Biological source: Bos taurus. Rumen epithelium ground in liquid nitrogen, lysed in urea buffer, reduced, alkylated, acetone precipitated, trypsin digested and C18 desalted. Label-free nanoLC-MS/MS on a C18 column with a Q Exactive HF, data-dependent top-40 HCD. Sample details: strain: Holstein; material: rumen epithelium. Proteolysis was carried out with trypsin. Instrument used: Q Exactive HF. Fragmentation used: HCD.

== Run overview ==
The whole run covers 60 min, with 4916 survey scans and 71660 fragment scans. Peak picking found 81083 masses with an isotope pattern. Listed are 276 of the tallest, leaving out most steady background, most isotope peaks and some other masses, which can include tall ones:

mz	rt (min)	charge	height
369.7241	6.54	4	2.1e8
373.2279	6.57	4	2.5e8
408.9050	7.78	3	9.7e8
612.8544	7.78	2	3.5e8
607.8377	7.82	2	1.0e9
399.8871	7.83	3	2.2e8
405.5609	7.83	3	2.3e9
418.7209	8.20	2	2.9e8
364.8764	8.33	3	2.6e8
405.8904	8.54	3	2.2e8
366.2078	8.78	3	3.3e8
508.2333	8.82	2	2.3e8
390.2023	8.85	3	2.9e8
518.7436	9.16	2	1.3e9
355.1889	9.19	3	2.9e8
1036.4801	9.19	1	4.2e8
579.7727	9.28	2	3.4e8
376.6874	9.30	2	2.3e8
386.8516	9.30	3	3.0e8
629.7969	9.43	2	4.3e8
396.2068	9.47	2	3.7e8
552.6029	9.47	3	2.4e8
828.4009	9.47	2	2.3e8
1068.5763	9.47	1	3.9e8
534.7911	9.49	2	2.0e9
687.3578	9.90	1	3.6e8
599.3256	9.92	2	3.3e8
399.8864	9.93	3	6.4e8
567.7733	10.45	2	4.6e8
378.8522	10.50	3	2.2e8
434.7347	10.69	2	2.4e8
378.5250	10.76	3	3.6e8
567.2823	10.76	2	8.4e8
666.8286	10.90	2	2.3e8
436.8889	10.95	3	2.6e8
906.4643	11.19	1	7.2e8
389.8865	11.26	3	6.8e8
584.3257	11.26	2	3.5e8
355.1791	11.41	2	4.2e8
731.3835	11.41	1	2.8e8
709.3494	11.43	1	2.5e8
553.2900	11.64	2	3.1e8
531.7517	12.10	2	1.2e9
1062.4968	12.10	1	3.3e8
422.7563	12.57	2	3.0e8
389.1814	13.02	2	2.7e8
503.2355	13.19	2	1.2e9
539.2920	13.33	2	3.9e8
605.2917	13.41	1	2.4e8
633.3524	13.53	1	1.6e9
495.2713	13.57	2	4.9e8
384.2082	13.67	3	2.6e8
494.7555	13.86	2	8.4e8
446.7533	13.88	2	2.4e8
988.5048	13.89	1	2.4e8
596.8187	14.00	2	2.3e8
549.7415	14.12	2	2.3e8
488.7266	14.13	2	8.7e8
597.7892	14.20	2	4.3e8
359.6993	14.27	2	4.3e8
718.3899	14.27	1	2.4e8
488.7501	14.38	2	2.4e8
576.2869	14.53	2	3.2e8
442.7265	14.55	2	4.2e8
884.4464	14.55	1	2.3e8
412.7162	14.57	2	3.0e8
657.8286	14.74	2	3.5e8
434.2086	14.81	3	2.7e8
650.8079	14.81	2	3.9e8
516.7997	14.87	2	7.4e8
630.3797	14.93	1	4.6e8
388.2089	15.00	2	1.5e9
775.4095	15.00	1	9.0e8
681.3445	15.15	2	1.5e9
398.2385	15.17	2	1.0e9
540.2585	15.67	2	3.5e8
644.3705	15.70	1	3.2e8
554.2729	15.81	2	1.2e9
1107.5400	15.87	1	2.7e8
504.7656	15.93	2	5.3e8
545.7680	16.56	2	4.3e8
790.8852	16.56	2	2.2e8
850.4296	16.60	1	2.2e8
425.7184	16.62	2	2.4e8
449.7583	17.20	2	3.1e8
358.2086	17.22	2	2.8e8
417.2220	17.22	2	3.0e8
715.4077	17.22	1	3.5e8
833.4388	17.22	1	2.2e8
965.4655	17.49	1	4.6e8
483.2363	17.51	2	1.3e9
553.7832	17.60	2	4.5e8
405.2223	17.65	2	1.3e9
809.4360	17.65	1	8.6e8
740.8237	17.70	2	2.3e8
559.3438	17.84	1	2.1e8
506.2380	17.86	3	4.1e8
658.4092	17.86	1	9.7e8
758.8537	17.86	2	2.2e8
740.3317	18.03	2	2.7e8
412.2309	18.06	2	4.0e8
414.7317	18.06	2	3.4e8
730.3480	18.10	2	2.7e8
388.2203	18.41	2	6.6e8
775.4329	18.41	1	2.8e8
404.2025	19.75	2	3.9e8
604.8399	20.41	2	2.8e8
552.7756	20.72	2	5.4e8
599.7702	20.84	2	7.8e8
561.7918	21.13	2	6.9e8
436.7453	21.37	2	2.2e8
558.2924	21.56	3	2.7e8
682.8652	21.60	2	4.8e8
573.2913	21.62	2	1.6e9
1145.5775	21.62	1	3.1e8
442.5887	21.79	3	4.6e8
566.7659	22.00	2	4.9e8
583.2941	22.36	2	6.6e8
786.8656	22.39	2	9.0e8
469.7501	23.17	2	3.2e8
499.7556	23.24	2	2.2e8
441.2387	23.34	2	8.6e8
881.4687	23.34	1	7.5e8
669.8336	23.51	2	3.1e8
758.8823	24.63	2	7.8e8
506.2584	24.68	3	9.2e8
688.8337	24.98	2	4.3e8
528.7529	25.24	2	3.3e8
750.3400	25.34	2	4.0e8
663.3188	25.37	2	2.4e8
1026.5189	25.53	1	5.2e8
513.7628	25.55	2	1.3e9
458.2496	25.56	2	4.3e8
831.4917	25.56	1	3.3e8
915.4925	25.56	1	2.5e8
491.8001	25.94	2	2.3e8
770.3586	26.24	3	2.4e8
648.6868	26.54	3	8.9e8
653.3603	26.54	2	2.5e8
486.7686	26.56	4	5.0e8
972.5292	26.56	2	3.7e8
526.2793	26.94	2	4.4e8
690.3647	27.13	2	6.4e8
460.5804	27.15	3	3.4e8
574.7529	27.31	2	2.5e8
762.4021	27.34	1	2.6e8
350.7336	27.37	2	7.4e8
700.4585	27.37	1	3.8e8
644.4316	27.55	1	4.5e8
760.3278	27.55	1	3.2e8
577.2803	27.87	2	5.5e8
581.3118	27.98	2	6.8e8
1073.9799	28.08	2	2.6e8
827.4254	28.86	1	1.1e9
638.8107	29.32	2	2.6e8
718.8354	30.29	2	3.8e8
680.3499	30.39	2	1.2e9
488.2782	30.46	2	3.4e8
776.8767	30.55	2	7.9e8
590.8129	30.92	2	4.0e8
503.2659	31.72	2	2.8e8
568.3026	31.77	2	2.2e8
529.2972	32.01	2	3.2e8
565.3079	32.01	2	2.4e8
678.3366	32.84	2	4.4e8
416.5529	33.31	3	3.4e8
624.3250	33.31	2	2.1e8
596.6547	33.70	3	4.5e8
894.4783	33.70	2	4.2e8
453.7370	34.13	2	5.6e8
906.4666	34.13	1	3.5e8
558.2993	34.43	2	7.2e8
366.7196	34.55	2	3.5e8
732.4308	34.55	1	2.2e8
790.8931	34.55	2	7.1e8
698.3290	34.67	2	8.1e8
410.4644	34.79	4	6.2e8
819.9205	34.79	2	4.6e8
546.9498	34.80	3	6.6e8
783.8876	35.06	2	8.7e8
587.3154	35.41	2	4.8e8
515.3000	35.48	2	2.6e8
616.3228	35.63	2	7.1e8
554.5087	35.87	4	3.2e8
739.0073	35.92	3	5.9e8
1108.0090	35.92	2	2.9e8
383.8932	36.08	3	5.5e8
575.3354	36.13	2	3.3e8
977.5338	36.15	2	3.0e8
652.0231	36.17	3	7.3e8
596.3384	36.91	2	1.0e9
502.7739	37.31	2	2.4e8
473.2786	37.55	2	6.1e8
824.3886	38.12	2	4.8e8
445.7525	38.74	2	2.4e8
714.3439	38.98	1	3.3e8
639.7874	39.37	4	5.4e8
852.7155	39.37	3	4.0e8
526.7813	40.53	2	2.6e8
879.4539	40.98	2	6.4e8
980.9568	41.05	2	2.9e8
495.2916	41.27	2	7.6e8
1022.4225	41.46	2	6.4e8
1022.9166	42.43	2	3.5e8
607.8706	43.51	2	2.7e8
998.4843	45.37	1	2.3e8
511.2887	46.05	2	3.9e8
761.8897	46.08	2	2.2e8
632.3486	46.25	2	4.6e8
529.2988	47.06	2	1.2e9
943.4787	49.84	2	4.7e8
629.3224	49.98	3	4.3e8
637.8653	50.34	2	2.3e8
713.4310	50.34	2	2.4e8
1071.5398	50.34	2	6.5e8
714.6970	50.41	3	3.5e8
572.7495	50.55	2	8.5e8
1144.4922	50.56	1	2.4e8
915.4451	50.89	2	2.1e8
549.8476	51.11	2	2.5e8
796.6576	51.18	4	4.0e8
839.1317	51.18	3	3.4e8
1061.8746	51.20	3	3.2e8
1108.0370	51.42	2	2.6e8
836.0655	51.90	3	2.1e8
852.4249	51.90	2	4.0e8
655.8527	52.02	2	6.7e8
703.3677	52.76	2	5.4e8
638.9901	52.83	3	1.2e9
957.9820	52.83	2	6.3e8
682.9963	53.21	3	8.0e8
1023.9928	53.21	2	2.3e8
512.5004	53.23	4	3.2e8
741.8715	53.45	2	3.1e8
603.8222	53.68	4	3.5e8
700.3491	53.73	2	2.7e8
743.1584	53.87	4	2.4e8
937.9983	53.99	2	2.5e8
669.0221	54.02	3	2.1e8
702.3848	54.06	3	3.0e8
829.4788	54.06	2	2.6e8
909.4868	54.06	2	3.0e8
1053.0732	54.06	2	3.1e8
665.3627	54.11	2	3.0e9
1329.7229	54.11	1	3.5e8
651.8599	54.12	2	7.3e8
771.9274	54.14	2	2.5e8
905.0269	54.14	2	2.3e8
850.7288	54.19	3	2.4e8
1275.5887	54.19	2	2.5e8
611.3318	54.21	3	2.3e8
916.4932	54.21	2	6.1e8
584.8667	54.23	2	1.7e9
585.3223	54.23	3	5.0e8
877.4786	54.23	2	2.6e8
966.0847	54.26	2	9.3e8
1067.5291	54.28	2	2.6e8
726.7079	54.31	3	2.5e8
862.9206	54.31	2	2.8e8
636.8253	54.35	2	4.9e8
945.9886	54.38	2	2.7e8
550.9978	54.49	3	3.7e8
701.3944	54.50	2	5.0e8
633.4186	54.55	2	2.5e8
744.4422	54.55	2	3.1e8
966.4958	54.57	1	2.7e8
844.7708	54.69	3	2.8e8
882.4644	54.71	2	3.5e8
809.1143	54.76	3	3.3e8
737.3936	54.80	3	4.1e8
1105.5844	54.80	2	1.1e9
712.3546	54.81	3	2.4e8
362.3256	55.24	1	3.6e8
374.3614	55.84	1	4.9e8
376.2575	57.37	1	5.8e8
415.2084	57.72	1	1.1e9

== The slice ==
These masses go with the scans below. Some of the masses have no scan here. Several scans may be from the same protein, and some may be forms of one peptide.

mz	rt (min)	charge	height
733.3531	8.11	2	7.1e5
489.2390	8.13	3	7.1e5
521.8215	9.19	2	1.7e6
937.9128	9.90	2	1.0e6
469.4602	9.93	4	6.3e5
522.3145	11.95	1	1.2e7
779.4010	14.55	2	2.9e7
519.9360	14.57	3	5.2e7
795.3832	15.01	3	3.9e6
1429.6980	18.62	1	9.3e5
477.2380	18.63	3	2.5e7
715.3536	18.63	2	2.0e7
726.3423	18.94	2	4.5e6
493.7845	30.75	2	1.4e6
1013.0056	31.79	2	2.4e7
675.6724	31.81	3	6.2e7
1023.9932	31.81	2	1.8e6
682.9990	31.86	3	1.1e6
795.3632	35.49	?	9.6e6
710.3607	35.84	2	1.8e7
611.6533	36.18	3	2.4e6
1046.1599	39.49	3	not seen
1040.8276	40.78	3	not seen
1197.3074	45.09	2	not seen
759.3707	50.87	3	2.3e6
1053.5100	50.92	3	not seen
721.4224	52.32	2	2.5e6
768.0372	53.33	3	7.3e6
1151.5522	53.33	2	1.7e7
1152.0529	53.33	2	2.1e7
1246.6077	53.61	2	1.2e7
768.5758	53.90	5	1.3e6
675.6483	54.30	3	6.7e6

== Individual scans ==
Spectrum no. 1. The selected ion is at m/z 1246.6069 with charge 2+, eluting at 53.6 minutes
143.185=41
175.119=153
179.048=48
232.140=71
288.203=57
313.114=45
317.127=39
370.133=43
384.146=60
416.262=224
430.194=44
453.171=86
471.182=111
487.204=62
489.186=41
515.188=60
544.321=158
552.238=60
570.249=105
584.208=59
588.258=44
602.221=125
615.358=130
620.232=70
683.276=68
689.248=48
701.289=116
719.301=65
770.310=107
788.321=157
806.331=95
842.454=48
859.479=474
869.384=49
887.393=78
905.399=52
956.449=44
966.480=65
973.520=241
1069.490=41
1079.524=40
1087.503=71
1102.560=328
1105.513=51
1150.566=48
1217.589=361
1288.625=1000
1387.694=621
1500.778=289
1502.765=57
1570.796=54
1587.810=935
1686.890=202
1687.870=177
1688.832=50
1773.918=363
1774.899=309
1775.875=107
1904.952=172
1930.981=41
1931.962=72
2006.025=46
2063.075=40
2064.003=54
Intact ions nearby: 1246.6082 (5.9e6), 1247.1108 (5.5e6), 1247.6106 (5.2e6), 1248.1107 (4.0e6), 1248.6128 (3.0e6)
Top hit: VSN(deam)GAGTMSVSLVADENPFAQGALR
Confidence in the match: good, 90%
Protein: Gelsolin (GSN, Q3SX14)
Annotated peaks:
175.119,y1
288.203,y2
416.262,y4
430.194,b5
544.321,y5
570.249,b7-H2O
588.258,b7
615.358,y6
701.289,b8-H2O
719.301,b8
788.321,b9-H2O
806.331,b9
842.454,y8-NH3
859.479,y8
887.393,b10-H2O
905.399,b10
973.520,y9
1087.503,b12-H2O
1102.560,y10
1105.513,b12
1217.589,y11
1288.625,y12
1387.694,y13
1500.778,y14
1570.796,y15-NH3
1587.810,y15
1686.890,y16
1773.918,y17
1904.952,y18

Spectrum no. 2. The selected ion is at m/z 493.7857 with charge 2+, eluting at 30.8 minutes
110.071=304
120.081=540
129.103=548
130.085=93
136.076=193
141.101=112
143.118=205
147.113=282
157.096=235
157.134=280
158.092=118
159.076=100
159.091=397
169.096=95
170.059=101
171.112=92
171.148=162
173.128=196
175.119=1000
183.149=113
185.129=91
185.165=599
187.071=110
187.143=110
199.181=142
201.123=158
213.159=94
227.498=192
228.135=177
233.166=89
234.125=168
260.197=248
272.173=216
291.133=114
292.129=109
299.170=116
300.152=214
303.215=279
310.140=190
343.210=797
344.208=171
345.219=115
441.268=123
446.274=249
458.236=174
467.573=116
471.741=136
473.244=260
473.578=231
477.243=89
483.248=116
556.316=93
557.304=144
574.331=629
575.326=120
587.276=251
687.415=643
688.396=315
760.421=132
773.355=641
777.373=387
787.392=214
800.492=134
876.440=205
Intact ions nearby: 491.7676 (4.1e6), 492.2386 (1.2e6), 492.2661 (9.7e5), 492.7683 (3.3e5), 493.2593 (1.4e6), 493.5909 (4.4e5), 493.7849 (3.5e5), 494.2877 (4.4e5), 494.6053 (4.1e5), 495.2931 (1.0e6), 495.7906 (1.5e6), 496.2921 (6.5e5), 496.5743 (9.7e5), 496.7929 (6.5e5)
Top hit: ADILQTGLR
Confidence in the match: firm, 99%
Protein: Polyadenylate-binding protein-interacting protein 1 (G3MZ83)
Annotated peaks:
158.092,y1-NH3
159.076,a2
175.119,y1
187.071,b2
300.152,b3
344.208,y6(2+)
345.219,y3
446.274,y4
556.316,y5-H2O
557.304,y5-NH3
574.331,y5
687.415,y6
800.492,y7

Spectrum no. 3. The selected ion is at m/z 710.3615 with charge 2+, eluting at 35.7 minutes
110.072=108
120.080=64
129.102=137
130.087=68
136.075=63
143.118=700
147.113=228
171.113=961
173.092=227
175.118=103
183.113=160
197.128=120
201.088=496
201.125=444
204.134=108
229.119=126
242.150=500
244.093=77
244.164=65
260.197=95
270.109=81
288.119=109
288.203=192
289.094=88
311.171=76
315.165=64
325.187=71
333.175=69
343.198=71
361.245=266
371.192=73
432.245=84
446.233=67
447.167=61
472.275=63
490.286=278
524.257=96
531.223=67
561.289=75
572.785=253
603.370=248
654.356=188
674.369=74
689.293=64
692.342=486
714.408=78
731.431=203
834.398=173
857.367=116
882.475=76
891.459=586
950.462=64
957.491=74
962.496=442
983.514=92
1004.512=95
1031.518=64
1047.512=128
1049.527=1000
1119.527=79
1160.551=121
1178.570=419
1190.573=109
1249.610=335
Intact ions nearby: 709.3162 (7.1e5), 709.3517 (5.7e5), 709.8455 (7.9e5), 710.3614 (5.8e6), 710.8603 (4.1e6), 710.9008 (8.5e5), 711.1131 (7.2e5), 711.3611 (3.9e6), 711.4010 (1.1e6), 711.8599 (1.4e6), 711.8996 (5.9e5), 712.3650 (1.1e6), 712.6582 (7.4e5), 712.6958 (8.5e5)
Top hit: GLAESAC(cam)QLETLK
Confidence in the match: firm, 99%
Protein: Ribonuclease inhibitor (RNH1, A0AAA9SSX1)
Annotated peaks:
129.102,y1-H2O
130.087,y1-NH3
143.118,a2
147.113,y1
171.113,b2
173.092,internal AE-CO
201.088,internal AE
242.150,b3
260.197,y2
270.109,internal AES-H2O
288.119,internal AES
289.094,internal C(cam)Q
343.198,a4
361.245,y3
371.192,b4
446.233,y7(2+)
447.167,internal SAC(cam)Q
472.275,y4-H2O
490.286,y4
531.223,internal C(cam)QLE
603.370,y5
689.293,b7
714.408,y6-NH3
731.431,y6
891.459,y7
962.496,y8
1031.518,y9-H2O
1049.527,y9
1160.551,y10-H2O
1178.570,y10
1249.610,y11

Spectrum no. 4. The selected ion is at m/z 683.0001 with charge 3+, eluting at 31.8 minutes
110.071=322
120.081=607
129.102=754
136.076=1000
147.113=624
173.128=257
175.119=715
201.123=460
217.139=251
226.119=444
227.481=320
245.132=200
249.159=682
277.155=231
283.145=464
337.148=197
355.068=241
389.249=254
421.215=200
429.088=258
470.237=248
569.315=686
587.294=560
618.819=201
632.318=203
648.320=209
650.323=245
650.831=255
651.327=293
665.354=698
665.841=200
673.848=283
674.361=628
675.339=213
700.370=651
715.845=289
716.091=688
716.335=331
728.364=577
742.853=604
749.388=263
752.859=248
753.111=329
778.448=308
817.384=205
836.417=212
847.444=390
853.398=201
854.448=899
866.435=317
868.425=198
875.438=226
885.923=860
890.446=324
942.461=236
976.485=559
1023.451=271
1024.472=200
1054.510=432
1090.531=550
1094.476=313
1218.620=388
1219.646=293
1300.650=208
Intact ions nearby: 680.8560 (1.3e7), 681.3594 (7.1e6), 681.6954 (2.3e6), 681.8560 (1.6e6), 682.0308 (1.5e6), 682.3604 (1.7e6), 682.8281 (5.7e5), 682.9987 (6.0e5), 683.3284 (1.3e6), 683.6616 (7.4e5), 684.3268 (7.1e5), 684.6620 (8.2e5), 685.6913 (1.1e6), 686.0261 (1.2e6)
Top hit: YLGTQPEPDAVGLDSGHIR with a sodium ion in place of a proton (+21.982 Da) (unlocalised)
Confidence in the match: good, 90%
Protein: Thiosulfate sulfurtransferase (TST, P00586)
Annotated peaks:
110.071,imm. H
136.076,imm. Y
175.119,y1
249.159,a2
277.155,b2
569.315,y5
618.819,y12(2+)
742.853,y14(2+)
854.448,y8
885.923,y17(2+)
942.461,y18(2+)
1094.476,b10
1218.620,y12-H2O

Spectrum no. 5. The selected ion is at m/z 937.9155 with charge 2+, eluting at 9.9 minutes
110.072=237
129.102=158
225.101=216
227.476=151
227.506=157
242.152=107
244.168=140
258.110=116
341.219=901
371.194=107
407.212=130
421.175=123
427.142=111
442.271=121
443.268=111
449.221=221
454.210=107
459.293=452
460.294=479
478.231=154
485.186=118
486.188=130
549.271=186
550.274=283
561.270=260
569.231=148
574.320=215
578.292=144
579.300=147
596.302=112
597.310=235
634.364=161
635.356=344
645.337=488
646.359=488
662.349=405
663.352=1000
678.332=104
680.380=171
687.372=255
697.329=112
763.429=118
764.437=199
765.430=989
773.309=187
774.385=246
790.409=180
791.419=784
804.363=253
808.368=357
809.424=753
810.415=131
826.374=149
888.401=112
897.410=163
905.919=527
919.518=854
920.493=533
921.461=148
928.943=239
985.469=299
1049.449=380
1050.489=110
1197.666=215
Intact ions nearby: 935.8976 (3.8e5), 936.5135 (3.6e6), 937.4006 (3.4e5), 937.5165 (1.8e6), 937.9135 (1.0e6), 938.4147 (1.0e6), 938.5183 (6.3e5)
Top hit: HSQTDKEPM(ox)C(cam)PVGMNK
Confidence in the match: good, 90%
Protein: Collagen type IV alpha 2 chain (COL4A2, F1N7Q7)
Annotated peaks:
110.072,imm. H
129.102,y1-H2O
225.101,b2
449.221,y4
454.210,b4
569.231,b5
645.337,y6
697.329,b6
808.368,b7-H2O
826.374,b7
905.919,prec-CH4SO(2+)
985.469,y9-CH4SO
1049.449,y9

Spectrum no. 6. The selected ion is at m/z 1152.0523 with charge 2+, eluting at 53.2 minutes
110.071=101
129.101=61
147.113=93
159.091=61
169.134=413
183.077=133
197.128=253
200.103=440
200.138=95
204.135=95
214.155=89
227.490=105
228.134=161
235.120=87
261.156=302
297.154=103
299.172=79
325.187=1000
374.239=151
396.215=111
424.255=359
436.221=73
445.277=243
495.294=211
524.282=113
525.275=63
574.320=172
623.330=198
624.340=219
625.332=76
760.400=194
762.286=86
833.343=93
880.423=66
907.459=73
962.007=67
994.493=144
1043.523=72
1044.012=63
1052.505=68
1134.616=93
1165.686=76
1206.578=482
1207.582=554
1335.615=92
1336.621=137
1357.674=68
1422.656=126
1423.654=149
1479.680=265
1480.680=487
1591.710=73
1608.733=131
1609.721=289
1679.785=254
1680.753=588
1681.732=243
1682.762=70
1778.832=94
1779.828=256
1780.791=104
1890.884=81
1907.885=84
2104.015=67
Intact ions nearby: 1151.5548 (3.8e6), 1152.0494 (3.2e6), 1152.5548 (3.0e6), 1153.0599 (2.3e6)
Top hit: AQPVQ(deam)VAEGSEPDSFWEALGGK
Confidence in the match: fair, 80%
Alternative assignments: AQPVQVAEGSEPDSFWEALGGK with an M+1 precursor - speculative, 15%
Protein: Gelsolin (GSN, Q3SX14)
Annotated peaks, taking the likeliest candidate:
129.101,y1-H2O
147.113,y1
159.091,imm. W
183.077,b2-NH3
200.103,b2
204.135,y2
228.134,internal LGG
261.156,y3
297.154,b3
299.172,internal ALGG
325.187,internal QPV
374.239,y4
445.277,y5
525.275,b5
574.320,y6
624.340,b6
760.400,y7
907.459,y8
994.493,y9
1052.505,y20(2+)
1206.578,y11
1207.582,y11 iso1
1335.615,y12
1336.621,y12 iso1
1422.656,y13
1423.654,y13 iso1
1479.680,y14
1591.710,y15-NH3
1608.733,y15
1679.785,y16
1778.832,y17
1907.885,y18
2104.015,y20

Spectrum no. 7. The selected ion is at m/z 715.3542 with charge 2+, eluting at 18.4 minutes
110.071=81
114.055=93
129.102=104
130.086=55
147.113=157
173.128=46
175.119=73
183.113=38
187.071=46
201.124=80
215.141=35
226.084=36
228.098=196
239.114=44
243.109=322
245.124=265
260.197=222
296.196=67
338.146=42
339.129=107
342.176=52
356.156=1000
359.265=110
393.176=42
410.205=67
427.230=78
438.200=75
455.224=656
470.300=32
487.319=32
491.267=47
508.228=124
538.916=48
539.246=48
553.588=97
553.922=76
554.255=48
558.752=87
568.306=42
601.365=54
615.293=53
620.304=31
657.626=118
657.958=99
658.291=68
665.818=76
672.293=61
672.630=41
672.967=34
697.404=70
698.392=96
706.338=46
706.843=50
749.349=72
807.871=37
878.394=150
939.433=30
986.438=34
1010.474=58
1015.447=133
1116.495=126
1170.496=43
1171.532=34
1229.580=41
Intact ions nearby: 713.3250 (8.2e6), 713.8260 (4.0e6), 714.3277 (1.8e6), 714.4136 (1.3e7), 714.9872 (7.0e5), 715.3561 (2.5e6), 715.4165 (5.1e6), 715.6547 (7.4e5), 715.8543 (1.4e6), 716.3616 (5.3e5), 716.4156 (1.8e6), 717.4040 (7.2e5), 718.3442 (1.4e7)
Top hit: VTLTHEEEAC(cam)LK
Confidence in the match: firm, 99%
Protein: L-lactate dehydrogenase A chain (LDHA, P19858)
Annotated peaks:
110.071,imm. H
129.102,y1-H2O
130.086,y1-NH3
147.113,y1
173.128,a2
183.113,b2-H2O
201.124,b2
260.197,y2
296.196,b3-H2O
491.267,y4
508.228,y8(2+)
558.752,y9(2+)
615.293,y10(2+)
620.304,y5
665.818,y11(2+)
706.338,prec-H2O(2+)
706.843,prec-NH3(2+)
749.349,y6
878.394,y7
939.433,b8
1010.474,b9
1015.447,y8
1116.495,y9
1170.496,b10
1229.580,y10

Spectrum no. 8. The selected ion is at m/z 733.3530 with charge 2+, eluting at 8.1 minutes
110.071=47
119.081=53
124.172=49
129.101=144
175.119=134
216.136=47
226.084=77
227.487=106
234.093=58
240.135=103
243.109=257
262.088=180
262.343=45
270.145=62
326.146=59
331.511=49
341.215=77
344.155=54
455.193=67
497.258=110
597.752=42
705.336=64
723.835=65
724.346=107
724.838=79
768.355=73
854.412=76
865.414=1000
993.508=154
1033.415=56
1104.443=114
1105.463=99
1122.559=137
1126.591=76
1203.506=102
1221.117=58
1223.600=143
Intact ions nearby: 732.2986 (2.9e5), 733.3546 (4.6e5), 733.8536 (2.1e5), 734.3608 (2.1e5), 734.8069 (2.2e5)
Top hit: NQTEKPSTGAYNR
Confidence in the match: firm, 99%
Protein: Leiomodin-1 (LMOD1, A4IFK3)
Annotated peaks:
175.119,y1
226.084,b2-NH3
243.109,b2
326.146,b3-H2O
344.155,b3
455.193,b4-H2O
497.258,y9(2+)
724.346,prec-H2O(2+)
724.838,prec-NH3(2+)
768.355,y7
865.414,y8
993.508,y9
1122.559,y10
1223.600,y11

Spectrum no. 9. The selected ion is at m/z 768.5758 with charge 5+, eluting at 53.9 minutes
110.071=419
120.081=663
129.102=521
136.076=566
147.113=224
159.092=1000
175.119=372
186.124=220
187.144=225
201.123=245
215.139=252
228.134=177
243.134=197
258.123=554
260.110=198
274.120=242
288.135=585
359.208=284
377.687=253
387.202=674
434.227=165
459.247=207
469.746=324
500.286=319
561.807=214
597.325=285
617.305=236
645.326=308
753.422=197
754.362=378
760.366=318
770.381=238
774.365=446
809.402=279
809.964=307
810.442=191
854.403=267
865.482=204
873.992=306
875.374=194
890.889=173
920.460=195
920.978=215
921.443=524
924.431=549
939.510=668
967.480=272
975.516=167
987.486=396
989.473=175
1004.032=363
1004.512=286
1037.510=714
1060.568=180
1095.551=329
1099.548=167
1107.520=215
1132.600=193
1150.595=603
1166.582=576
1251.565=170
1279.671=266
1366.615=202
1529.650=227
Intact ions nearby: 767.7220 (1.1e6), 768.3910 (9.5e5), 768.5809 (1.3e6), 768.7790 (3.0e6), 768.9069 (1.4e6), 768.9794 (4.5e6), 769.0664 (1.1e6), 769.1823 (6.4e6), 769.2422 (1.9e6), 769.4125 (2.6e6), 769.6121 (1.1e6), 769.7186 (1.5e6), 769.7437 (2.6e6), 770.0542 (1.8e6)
Top hit: KGVTAC(cam)HIALAAYLC(cam)GKPDVAIYDGSWFEWFHR
Confidence in the match: firm, 99%
Protein: Thiosulfate sulfurtransferase (TST, P00586)
Annotated peaks:
110.071,imm. H
120.081,imm. F
136.076,imm. Y
159.092,imm. W
175.119,y1
186.124,b2
377.687,b7(2+)
434.227,b8(2+)
459.247,y3
469.746,b9(2+)
561.807,b11(2+)
597.325,b12(2+)
617.305,b6
645.326,y4
754.362,b7
774.365,y5
920.460,b9-H2O
921.443,y6
1107.520,y7
1251.565,y9
1366.615,y10
1529.650,y11

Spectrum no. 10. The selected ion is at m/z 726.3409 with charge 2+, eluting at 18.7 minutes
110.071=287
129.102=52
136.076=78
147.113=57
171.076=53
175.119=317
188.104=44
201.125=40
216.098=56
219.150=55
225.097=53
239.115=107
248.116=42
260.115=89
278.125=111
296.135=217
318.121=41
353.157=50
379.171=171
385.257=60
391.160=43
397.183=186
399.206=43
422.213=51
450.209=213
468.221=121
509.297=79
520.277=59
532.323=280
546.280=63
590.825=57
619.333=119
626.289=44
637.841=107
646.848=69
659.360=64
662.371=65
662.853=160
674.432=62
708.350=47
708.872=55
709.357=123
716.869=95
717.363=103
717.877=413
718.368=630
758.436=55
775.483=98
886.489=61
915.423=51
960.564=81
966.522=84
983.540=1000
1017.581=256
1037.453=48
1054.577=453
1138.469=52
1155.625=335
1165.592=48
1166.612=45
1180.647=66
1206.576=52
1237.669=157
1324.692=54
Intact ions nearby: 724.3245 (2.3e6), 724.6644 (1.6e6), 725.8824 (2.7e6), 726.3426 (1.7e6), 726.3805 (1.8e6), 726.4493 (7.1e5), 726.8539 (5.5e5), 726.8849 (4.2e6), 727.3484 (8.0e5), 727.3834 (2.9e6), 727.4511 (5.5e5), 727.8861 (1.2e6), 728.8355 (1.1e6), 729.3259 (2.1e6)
Top hit: VTLTHEEEAC(cam)LK + a sodium ion in place of a proton (+21.982 Da) (site open)
Confidence in the match: tentative, 40%
Alternative assignments: other - tentative, 60%
Protein: L-lactate dehydrogenase A chain (LDHA, P19858), if the peptide is right
Annotated peaks:
110.071,imm. H
129.102,y1-H2O
147.113,y1
201.125,b2
626.289,y10(2+)

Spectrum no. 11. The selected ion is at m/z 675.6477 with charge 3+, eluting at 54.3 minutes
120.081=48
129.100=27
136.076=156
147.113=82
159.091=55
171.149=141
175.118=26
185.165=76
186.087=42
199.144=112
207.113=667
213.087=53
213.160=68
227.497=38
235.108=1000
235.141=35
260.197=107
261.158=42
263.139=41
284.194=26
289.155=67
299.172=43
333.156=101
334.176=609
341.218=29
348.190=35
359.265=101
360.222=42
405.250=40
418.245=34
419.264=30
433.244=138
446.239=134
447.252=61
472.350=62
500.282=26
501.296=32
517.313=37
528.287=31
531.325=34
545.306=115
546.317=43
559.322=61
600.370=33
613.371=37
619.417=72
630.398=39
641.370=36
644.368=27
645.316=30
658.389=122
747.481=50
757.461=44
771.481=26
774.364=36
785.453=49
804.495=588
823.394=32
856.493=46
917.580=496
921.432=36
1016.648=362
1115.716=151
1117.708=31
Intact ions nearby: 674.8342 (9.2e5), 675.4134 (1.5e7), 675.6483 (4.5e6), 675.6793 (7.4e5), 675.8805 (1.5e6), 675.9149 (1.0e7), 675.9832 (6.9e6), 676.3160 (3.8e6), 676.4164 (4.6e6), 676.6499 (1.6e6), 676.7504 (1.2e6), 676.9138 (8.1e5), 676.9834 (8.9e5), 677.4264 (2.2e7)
Top hit: unidentified

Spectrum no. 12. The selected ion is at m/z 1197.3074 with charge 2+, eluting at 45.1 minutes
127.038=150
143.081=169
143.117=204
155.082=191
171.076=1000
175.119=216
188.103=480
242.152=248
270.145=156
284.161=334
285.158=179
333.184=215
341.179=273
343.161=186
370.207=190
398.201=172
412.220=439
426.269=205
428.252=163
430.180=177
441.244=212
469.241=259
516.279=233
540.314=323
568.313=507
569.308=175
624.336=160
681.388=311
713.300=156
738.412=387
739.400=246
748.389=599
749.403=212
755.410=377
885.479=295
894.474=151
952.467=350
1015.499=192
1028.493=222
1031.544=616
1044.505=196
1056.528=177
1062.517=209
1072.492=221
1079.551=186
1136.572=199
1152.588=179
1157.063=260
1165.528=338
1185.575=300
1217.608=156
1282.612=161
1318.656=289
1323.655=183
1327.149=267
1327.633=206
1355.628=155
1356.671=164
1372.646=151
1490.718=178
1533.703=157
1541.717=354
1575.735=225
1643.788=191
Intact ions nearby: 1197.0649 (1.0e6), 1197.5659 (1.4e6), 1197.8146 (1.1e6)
Top hit: unidentified

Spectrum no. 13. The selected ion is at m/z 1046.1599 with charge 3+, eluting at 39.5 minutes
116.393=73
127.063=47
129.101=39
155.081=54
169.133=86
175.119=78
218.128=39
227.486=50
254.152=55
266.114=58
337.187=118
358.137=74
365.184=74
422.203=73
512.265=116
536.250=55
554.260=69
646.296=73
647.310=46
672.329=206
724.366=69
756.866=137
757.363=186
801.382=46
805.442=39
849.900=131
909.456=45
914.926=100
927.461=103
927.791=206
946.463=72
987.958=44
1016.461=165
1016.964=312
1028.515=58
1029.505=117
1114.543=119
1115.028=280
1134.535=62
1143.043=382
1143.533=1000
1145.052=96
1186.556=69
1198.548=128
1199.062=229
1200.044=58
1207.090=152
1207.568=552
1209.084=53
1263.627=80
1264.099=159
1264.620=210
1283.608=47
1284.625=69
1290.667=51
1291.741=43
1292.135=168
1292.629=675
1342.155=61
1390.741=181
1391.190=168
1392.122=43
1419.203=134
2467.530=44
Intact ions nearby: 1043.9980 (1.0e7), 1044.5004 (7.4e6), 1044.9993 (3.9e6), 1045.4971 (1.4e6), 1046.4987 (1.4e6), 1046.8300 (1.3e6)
Top hit: GDQGPVGLQGPVGFEGEP(ox)GRP(ox)GSP(ox)GLP(ox)GMP(ox)GR
Confidence in the match: speculative, 25%
Alternative assignments: GDQGPVGLQGPVGFEGEP(ox)GRP(ox)GSP(ox)GLP(ox)GM(ox)PGR - speculative, 5%; GDQGPVGLQGPVGFEGEP(ox)GRP(ox)GSP(ox)GLPGM(ox)P(ox)GR - speculative, 5%; other - fair, 65%
Protein: Collagen type IV alpha 2 chain (COL4A2, F1N7Q7), if the peptide is right
Annotated peaks, taking the likeliest candidate:
175.119,y1
254.152,internal GPV
358.137,b4
536.250,b6-H2O
554.260,b6
646.296,y6
724.366,b8
756.866,y15(2+)
757.363,y15(2+) iso1
849.900,y17(2+)
909.456,b10
987.958,y19(2+)
1016.461,y20(2+)
1016.964,y20(2+) iso1
1114.543,y22(2+)
1134.535,y23-NH3(2+)
1143.043,y23(2+)
1186.556,y12
1198.548,y24-NH3(2+)
1263.627,y25(2+)
1283.608,y26-NH3(2+)
1292.135,y26(2+)
1292.629,b14-NH3

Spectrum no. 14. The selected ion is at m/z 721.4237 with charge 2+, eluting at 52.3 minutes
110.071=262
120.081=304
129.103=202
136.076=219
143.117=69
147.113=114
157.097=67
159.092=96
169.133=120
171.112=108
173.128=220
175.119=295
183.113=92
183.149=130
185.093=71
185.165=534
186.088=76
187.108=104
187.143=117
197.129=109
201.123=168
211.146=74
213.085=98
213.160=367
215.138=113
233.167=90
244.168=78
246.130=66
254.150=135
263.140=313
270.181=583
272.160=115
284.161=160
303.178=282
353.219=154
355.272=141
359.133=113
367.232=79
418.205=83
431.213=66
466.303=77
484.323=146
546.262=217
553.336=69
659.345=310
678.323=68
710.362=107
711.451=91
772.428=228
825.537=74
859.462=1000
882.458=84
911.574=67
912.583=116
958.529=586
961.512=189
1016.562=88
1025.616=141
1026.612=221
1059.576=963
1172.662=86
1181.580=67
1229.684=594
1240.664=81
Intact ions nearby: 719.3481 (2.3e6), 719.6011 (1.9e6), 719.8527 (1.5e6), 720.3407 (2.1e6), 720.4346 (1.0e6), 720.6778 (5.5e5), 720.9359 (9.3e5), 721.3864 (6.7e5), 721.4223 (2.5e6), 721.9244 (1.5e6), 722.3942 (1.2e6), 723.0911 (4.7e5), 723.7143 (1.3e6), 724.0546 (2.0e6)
Top hit: VLGLTVSLIQDAGR
Confidence in the match: firm, 99%
Protein: Peptidyl-tRNA hydrolase 2, mitochondrial (PTRH2, Q3ZBL5)
Annotated peaks:
143.117,internal LG-CO
171.112,internal LG
173.128,internal TV-CO
175.119,y1
183.113,internal TV-H2O
185.165,a2
187.108,internal VS
187.143,internal LT-CO
197.129,internal LT-H2O
201.123,internal TV
213.160,b2
215.138,internal LT
254.150,internal GLT-H2O
270.181,b3
272.160,internal GLT
303.178,y3
418.205,y4
466.303,b5-H2O
546.262,y5
659.345,y6
772.428,y7
859.462,y8
958.529,y9
1059.576,y10
1172.662,y11
1229.684,y12

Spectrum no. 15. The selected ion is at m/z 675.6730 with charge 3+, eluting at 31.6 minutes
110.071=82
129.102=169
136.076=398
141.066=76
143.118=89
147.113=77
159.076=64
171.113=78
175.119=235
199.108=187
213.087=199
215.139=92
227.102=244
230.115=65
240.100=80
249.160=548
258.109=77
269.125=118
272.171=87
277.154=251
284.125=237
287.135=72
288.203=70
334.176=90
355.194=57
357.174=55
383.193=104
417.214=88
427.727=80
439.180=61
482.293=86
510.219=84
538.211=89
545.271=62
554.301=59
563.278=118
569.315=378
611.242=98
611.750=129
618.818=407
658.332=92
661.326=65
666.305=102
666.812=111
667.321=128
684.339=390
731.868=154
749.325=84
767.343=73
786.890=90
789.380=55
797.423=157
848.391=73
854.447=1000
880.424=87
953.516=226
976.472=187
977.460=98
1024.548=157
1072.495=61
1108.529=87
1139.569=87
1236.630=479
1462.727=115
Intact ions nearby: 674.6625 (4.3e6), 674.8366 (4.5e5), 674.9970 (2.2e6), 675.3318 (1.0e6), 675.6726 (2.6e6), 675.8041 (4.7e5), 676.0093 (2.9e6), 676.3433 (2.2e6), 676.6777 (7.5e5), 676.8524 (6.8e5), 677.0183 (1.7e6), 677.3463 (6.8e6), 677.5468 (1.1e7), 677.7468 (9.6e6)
Against scan 4, the neutral mass is about 21.98 Da lighter. Shared peaks include scan 4's b2, y1, y5, y8 and y12(2+). Moved by the same mass, divided by the ion's charge: scan 4's b10 to 1072.495, y14(2+) to 731.868.
Top hit: YLGTQPEPDAVGLDSGHIR
Confidence in the match: firm, 99%
Protein: Thiosulfate sulfurtransferase (TST, P00586)
Annotated peaks:
110.071,imm. H
136.076,imm. Y
141.066,internal GT-H2O
143.118,internal LG-CO
159.076,internal GT
171.113,internal LG
175.119,y1
199.108,internal PE-CO
213.087,internal PD
227.102,internal PE
230.115,internal TQ
249.160,a2
269.125,internal GTQ-H2O
277.154,b2
284.125,internal PDA
287.135,internal GTQ
288.203,y2
334.176,b3
383.193,internal PDAV
417.214,b4-H2O
427.727,y8(2+)
439.180,internal PEPD
510.219,internal PEPDA
545.271,b5-H2O
563.278,b5
569.315,y5
618.818,y12(2+)
667.321,y6-NH3
684.339,y6
731.868,y14(2+)
786.890,y15-H2O(2+)
789.380,b7
797.423,y7
854.447,y8
953.516,y9
1024.548,y10
1072.495,b10
1139.569,y11
1236.630,y12
1462.727,y14

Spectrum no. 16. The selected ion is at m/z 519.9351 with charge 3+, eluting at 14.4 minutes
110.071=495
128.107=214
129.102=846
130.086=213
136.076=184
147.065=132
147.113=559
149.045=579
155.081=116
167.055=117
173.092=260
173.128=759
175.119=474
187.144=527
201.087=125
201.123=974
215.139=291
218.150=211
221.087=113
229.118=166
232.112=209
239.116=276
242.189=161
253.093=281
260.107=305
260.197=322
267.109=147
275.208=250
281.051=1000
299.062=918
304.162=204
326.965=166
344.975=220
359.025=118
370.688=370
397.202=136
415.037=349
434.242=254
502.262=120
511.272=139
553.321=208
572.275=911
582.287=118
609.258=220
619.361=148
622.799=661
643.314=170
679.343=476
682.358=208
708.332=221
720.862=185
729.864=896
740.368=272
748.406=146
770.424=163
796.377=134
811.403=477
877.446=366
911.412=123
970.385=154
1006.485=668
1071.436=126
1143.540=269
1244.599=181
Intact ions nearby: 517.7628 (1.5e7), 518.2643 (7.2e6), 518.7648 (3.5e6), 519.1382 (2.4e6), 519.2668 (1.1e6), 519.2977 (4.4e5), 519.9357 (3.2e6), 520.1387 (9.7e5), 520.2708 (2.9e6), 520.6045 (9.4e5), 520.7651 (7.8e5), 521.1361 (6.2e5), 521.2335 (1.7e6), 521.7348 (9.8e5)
Relative to scan 7, the neutral mass is about 128.09 Da heavier. Shared peaks include scan 7's b2 and y1. Shifted by that mass: scan 7's y4 to 619.361 (y5 here), y5 to 748.406 (y6 here), y6 to 877.446 (y7 here), y7 to 1006.485 (y8 here), y8 to 1143.540 (y9 here).
Top hit: VTLTHEEEAC(cam)LKK
Confidence in the match: firm, 99%
Protein: L-lactate dehydrogenase A chain (LDHA, P19858)
Annotated peaks:
110.071,imm. H
129.102,y1-H2O
130.086,y1-NH3
147.113,y1
173.128,a2
201.123,b2
275.208,y2
572.275,y9(2+)
619.361,y5
622.799,y10(2+)
679.343,y11(2+)
720.862,y12-H2O(2+)
729.864,y12(2+)
748.406,y6
877.446,y7
1006.485,y8
1143.540,y9
1244.599,y10

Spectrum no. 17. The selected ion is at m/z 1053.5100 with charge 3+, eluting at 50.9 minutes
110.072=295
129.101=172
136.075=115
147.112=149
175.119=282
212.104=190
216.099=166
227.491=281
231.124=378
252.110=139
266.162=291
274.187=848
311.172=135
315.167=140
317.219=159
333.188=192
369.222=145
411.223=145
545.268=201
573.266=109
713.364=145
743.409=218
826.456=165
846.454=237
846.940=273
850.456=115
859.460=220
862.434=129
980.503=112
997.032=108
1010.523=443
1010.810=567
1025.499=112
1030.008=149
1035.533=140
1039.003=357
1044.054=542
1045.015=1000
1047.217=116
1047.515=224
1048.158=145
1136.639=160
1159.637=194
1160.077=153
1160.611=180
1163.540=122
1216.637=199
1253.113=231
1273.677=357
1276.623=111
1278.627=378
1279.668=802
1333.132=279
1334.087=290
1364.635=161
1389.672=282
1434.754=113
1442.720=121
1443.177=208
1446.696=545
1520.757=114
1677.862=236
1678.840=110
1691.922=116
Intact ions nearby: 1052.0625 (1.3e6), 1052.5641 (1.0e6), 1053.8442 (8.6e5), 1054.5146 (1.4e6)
Top hit: KHNLC(cam)GETEEEMIRVDILENQVMDVR with an M+1 precursor
Confidence in the match: good, 90%
Protein: Glutathione S-transferase Mu 1 (GSTM1, Q9N0V4)
Annotated peaks:
110.072,imm. H
175.119,y1
266.162,b2
274.187,y2
850.456,y14(2+)
980.503,y16(2+)
1045.015,y17(2+)
1047.515,prec-NH3(3+)
1160.077,y19(2+)
1216.637,y10
1253.113,y21(2+)
1333.132,y22(2+)
1389.672,y23(2+)
1446.696,y24(2+)

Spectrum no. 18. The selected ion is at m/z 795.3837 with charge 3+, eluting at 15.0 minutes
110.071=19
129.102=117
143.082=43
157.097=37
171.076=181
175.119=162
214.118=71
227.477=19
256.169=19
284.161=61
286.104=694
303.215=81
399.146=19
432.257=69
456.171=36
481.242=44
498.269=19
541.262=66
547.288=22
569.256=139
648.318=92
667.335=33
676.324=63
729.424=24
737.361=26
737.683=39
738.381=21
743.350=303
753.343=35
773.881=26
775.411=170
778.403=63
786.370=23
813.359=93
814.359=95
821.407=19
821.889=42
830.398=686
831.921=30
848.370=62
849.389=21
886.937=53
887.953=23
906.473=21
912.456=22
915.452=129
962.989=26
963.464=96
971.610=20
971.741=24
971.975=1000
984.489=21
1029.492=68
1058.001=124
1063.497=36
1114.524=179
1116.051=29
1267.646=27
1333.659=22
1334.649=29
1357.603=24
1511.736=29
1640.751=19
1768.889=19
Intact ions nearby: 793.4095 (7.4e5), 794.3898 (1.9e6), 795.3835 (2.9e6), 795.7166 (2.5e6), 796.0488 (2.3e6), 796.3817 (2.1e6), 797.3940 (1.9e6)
Top hit: GVP(ox)GDP(ox)GLP(ox)GRP(ox)GTTIGDEDEKR
Confidence in the match: fair, 75%
Alternative assignments: other - speculative, 25%
Protein: Collagen type IV alpha 2 chain (COL4A2, F1N7Q7), if the peptide is right
Annotated peaks:
129.102,a2
143.082,internal P(ox)G-CO
157.097,b2
171.076,internal P(ox)G
175.119,y1
284.161,internal P(ox)GL
286.104,internal P(ox)GD
303.215,y2
432.257,y3
456.171,internal P(ox)GDP(ox)G
547.288,y4
569.256,internal P(ox)GDP(ox)GL
676.324,y5
743.350,y21(3+)
773.881,y14(2+)
821.889,y15-NH3(2+)
830.398,y15(2+)
848.370,y7
886.937,y16(2+)
915.452,y17(2+)
963.464,y18-NH3(2+)
971.975,y18(2+)
1029.492,y19(2+)
1058.001,y20(2+)
1114.524,y21(2+)

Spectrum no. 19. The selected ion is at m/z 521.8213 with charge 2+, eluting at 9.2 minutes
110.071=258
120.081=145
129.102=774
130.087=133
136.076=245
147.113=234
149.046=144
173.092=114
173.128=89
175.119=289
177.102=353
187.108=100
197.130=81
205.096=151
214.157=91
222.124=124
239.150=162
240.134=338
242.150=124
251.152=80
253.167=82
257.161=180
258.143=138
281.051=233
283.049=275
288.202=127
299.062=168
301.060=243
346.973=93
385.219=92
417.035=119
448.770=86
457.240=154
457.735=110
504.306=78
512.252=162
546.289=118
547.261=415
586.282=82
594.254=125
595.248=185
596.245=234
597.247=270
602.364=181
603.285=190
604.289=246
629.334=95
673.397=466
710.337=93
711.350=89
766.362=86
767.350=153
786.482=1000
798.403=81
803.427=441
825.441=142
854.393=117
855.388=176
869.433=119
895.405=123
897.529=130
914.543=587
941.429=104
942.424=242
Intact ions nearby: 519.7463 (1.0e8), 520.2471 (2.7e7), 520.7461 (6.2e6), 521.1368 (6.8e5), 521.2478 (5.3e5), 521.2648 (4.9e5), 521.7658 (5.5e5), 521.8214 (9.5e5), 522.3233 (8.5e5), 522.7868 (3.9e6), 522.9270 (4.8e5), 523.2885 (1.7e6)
Top hit: KQLAINSIR
Confidence in the match: firm, 99%
Protein: Adenosine deaminase 2 (ADA2, F1N144)
Annotated peaks:
175.119,y1
239.150,b2-H2O
240.134,b2-NH3
257.161,b2
288.202,y2
448.770,y8-H2O(2+)
602.364,y5
673.397,y6
786.482,y7
914.543,y8

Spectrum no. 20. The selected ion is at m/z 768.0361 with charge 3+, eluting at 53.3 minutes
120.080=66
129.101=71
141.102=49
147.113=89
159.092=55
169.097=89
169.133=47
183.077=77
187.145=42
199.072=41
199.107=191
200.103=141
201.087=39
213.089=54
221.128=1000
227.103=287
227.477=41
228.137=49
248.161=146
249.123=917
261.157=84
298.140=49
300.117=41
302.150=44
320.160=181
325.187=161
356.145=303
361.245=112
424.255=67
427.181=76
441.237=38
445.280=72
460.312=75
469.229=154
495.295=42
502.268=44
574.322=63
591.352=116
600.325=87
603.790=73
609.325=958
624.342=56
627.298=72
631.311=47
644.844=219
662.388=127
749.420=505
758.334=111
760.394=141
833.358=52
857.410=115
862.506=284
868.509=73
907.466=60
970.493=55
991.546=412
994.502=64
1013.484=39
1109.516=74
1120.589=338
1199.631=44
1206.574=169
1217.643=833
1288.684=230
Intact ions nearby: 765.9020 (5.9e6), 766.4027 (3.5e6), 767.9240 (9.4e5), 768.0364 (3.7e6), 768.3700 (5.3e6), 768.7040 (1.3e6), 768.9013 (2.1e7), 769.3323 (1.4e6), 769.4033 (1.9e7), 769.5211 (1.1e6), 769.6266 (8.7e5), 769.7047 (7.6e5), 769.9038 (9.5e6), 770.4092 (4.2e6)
Top hit: AQPVQVAEGSEPDSFWEALGGK
Confidence in the match: good, 90%
Protein: Gelsolin (GSN, Q3SX14)
Annotated peaks:
120.080,imm. F
129.101,y1-H2O
147.113,y1
159.092,imm. W
183.077,b2-NH3
200.103,b2
261.157,y3
445.280,y5
574.322,y6
603.790,y11(2+)
760.394,y7
907.466,y8
994.502,y9
1109.516,y10
1206.574,y11
Likely interfering peptide: TFAPEEISAMVLTK (2+, m/z 768.91): y2 248.161, b2 249.123, b3 320.160, y3 361.245, y4 460.312, y5 591.352, y6 662.388, y7 749.420, y8 862.506, y9 991.546, y10 1120.589, y11 1217.643, y12 1288.684

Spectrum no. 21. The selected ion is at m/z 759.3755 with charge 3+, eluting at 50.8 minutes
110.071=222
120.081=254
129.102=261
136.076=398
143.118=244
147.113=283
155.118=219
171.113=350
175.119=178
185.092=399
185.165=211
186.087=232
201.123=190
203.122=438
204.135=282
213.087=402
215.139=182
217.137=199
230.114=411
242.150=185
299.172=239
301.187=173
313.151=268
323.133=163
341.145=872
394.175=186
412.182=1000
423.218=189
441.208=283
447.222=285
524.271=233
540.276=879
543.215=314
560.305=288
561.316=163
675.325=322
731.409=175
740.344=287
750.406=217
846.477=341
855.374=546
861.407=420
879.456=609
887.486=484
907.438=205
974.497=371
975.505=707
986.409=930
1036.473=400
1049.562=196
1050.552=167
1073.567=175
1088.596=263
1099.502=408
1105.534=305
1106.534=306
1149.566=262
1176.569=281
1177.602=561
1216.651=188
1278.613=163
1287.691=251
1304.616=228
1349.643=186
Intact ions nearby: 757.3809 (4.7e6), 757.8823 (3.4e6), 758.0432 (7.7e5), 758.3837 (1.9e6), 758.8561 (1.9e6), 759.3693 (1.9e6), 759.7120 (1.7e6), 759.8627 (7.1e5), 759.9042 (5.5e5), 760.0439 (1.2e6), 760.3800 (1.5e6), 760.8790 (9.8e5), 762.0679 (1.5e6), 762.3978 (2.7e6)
Top hit: TTTHVPLELGQIMDSETFEK
Confidence in the match: firm, 99%
Protein: CAAX prenyl protease (ZMPSTE24, E1BMF2)
Annotated peaks:
110.071,imm. H
120.081,imm. F
129.102,y1-H2O
147.113,y1
185.092,b2-H2O
299.172,internal LGQ
423.218,y3
441.208,b4
524.271,y4
540.276,b5
740.344,y6
750.406,b7
855.374,y7
879.456,b8
986.409,y8
1049.562,b10
1099.502,y9
Likely interfering peptide: VMAGALEGDLFIGPK (2+, m/z 759.40): y3 301.187, y10 1088.596, y12 1216.651, y13 1287.691

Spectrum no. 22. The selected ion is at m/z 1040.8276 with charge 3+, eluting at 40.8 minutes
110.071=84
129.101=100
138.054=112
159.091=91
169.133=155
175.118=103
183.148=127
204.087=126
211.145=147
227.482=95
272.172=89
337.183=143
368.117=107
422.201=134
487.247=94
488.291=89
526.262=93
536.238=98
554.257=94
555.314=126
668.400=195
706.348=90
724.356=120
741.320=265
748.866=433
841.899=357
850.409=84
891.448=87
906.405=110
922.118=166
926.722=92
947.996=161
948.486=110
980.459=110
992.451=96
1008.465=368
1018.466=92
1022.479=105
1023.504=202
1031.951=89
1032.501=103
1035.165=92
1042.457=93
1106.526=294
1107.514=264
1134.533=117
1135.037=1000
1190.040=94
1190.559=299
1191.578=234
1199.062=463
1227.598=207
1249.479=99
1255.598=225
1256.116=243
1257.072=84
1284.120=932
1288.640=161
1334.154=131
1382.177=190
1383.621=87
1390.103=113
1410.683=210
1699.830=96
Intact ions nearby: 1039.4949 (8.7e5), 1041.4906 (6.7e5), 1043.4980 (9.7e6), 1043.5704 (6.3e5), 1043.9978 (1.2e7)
Top hit: unknown

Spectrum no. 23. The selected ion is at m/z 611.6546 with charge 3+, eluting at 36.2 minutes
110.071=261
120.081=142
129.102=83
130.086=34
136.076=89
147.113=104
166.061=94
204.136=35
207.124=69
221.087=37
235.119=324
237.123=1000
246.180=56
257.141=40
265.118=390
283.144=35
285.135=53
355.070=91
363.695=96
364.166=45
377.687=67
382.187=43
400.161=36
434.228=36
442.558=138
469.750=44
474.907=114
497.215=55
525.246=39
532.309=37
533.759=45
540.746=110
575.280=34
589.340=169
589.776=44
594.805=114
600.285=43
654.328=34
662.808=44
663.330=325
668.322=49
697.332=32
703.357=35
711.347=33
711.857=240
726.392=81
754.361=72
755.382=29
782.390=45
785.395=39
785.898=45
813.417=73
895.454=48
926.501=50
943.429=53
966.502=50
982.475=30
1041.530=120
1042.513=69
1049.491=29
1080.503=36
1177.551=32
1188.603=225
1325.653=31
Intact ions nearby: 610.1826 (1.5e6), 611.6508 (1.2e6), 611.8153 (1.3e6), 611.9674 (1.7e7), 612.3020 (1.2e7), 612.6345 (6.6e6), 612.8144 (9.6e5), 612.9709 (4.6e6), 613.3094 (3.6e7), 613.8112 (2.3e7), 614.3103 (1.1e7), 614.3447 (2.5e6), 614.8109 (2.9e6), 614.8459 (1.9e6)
Compared with scan 9, the neutral mass is about 2005.90 Da lighter. Shared peaks include scan 9's b7, b7(2+), b8(2+) and b9(2+).
Top hit: KGVTAC(cam)HIALAAYLC(cam)GK
Confidence in the match: good, 95%
Protein: Thiosulfate sulfurtransferase (TST, P00586)
Annotated peaks:
110.071,imm. H
129.102,y1-H2O
130.086,y1-NH3
136.076,imm. Y
147.113,y1
204.136,y2
364.166,y3
377.687,b7(2+)
434.228,b8(2+)
469.750,b9(2+)
600.285,b6-NH3
711.347,y6
726.392,b14-H2O(2+)
754.361,b7
782.390,y7
895.454,y8
966.502,y9

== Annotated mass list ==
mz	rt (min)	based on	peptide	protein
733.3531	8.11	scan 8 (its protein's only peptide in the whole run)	NQTEKPSTGAYNR	LMOD1 (rests on one peptide)
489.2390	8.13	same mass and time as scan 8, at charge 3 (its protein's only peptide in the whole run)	NQTEKPSTGAYNR	LMOD1 (rests on one peptide)
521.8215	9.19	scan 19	KQLAINSIR	ADA2
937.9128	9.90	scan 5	HSQTDKEPM(ox)C(cam)PVGMNK	COL4A2
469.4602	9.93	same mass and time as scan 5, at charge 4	HSQTDKEPM(ox)C(cam)PVGMNK	COL4A2
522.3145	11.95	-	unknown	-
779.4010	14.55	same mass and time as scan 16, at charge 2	VTLTHEEEAC(cam)LKK	LDHA
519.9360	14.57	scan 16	VTLTHEEEAC(cam)LKK	LDHA
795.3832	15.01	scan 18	GVP(ox)GDP(ox)GLP(ox)GRP(ox)GTTIGDEDEKR (uncertain)	COL4A2, if the peptide is right
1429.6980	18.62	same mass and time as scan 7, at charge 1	VTLTHEEEAC(cam)LK	LDHA
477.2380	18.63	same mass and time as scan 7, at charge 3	VTLTHEEEAC(cam)LK	LDHA
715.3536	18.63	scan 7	VTLTHEEEAC(cam)LK	LDHA
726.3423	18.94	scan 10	VTLTHEEEAC(cam)LK and a sodium ion in place of a proton (+21.982 Da), position not fixed by the fragments (only a guess)	LDHA, if the peptide is right
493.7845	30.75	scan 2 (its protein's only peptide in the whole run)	ADILQTGLR	Polyadenylate-binding protein-interacting protein 1 (G3MZ83) (rests on one peptide)
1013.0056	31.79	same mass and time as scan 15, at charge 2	YLGTQPEPDAVGLDSGHIR	TST
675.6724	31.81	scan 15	YLGTQPEPDAVGLDSGHIR	TST
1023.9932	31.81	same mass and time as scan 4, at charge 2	YLGTQPEPDAVGLDSGHIR and a sodium ion in place of a proton (+21.982 Da), position not fixed by the fragments	TST
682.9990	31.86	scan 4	YLGTQPEPDAVGLDSGHIR and a sodium ion in place of a proton (+21.982 Da), position not fixed by the fragments	TST
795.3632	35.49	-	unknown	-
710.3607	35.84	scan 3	GLAESAC(cam)QLETLK	RNH1
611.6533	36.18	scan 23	KGVTAC(cam)HIALAAYLC(cam)GK	TST
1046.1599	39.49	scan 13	GDQGPVGLQGPVGFEGEP(ox)GRP(ox)GSP(ox)GLP(ox)GMP(ox)GR (only a guess)	COL4A2, if the peptide is right
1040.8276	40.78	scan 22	unknown	-
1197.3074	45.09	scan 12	unknown	-
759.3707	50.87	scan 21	TTTHVPLELGQIMDSETFEK	ZMPSTE24
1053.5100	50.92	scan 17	KHNLC(cam)GETEEEMIRVDILENQVMDVR with an M+1 precursor	GSTM1
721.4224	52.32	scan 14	VLGLTVSLIQDAGR	PTRH2
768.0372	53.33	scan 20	AQPVQVAEGSEPDSFWEALGGK	GSN
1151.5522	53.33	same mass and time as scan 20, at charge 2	AQPVQVAEGSEPDSFWEALGGK	GSN
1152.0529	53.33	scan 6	AQPVQ(deam)VAEGSEPDSFWEALGGK (uncertain)	GSN
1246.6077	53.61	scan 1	VSN(deam)GAGTMSVSLVADENPFAQGALR	GSN
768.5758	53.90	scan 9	KGVTAC(cam)HIALAAYLC(cam)GKPDVAIYDGSWFEWFHR	TST
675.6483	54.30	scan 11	unknown	-

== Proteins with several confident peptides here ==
- Scans 1, 6 and 20: 2 peptides of Gelsolin (GSN, Q3SX14). These scans cover residues 252-276 and 576-597 of its 731 residues.
- Scans 4, 9, 15 and 23: 3 peptides of Thiosulfate sulfurtransferase (TST, P00586). These scans cover residues 188-206 and 250-282 of its 297 residues.
- Scans 7 and 16: 2 peptides of L-lactate dehydrogenase A chain (LDHA, P19858). These scans cover residues 306-318 of its 332 residues. Scan 10 may belong here too.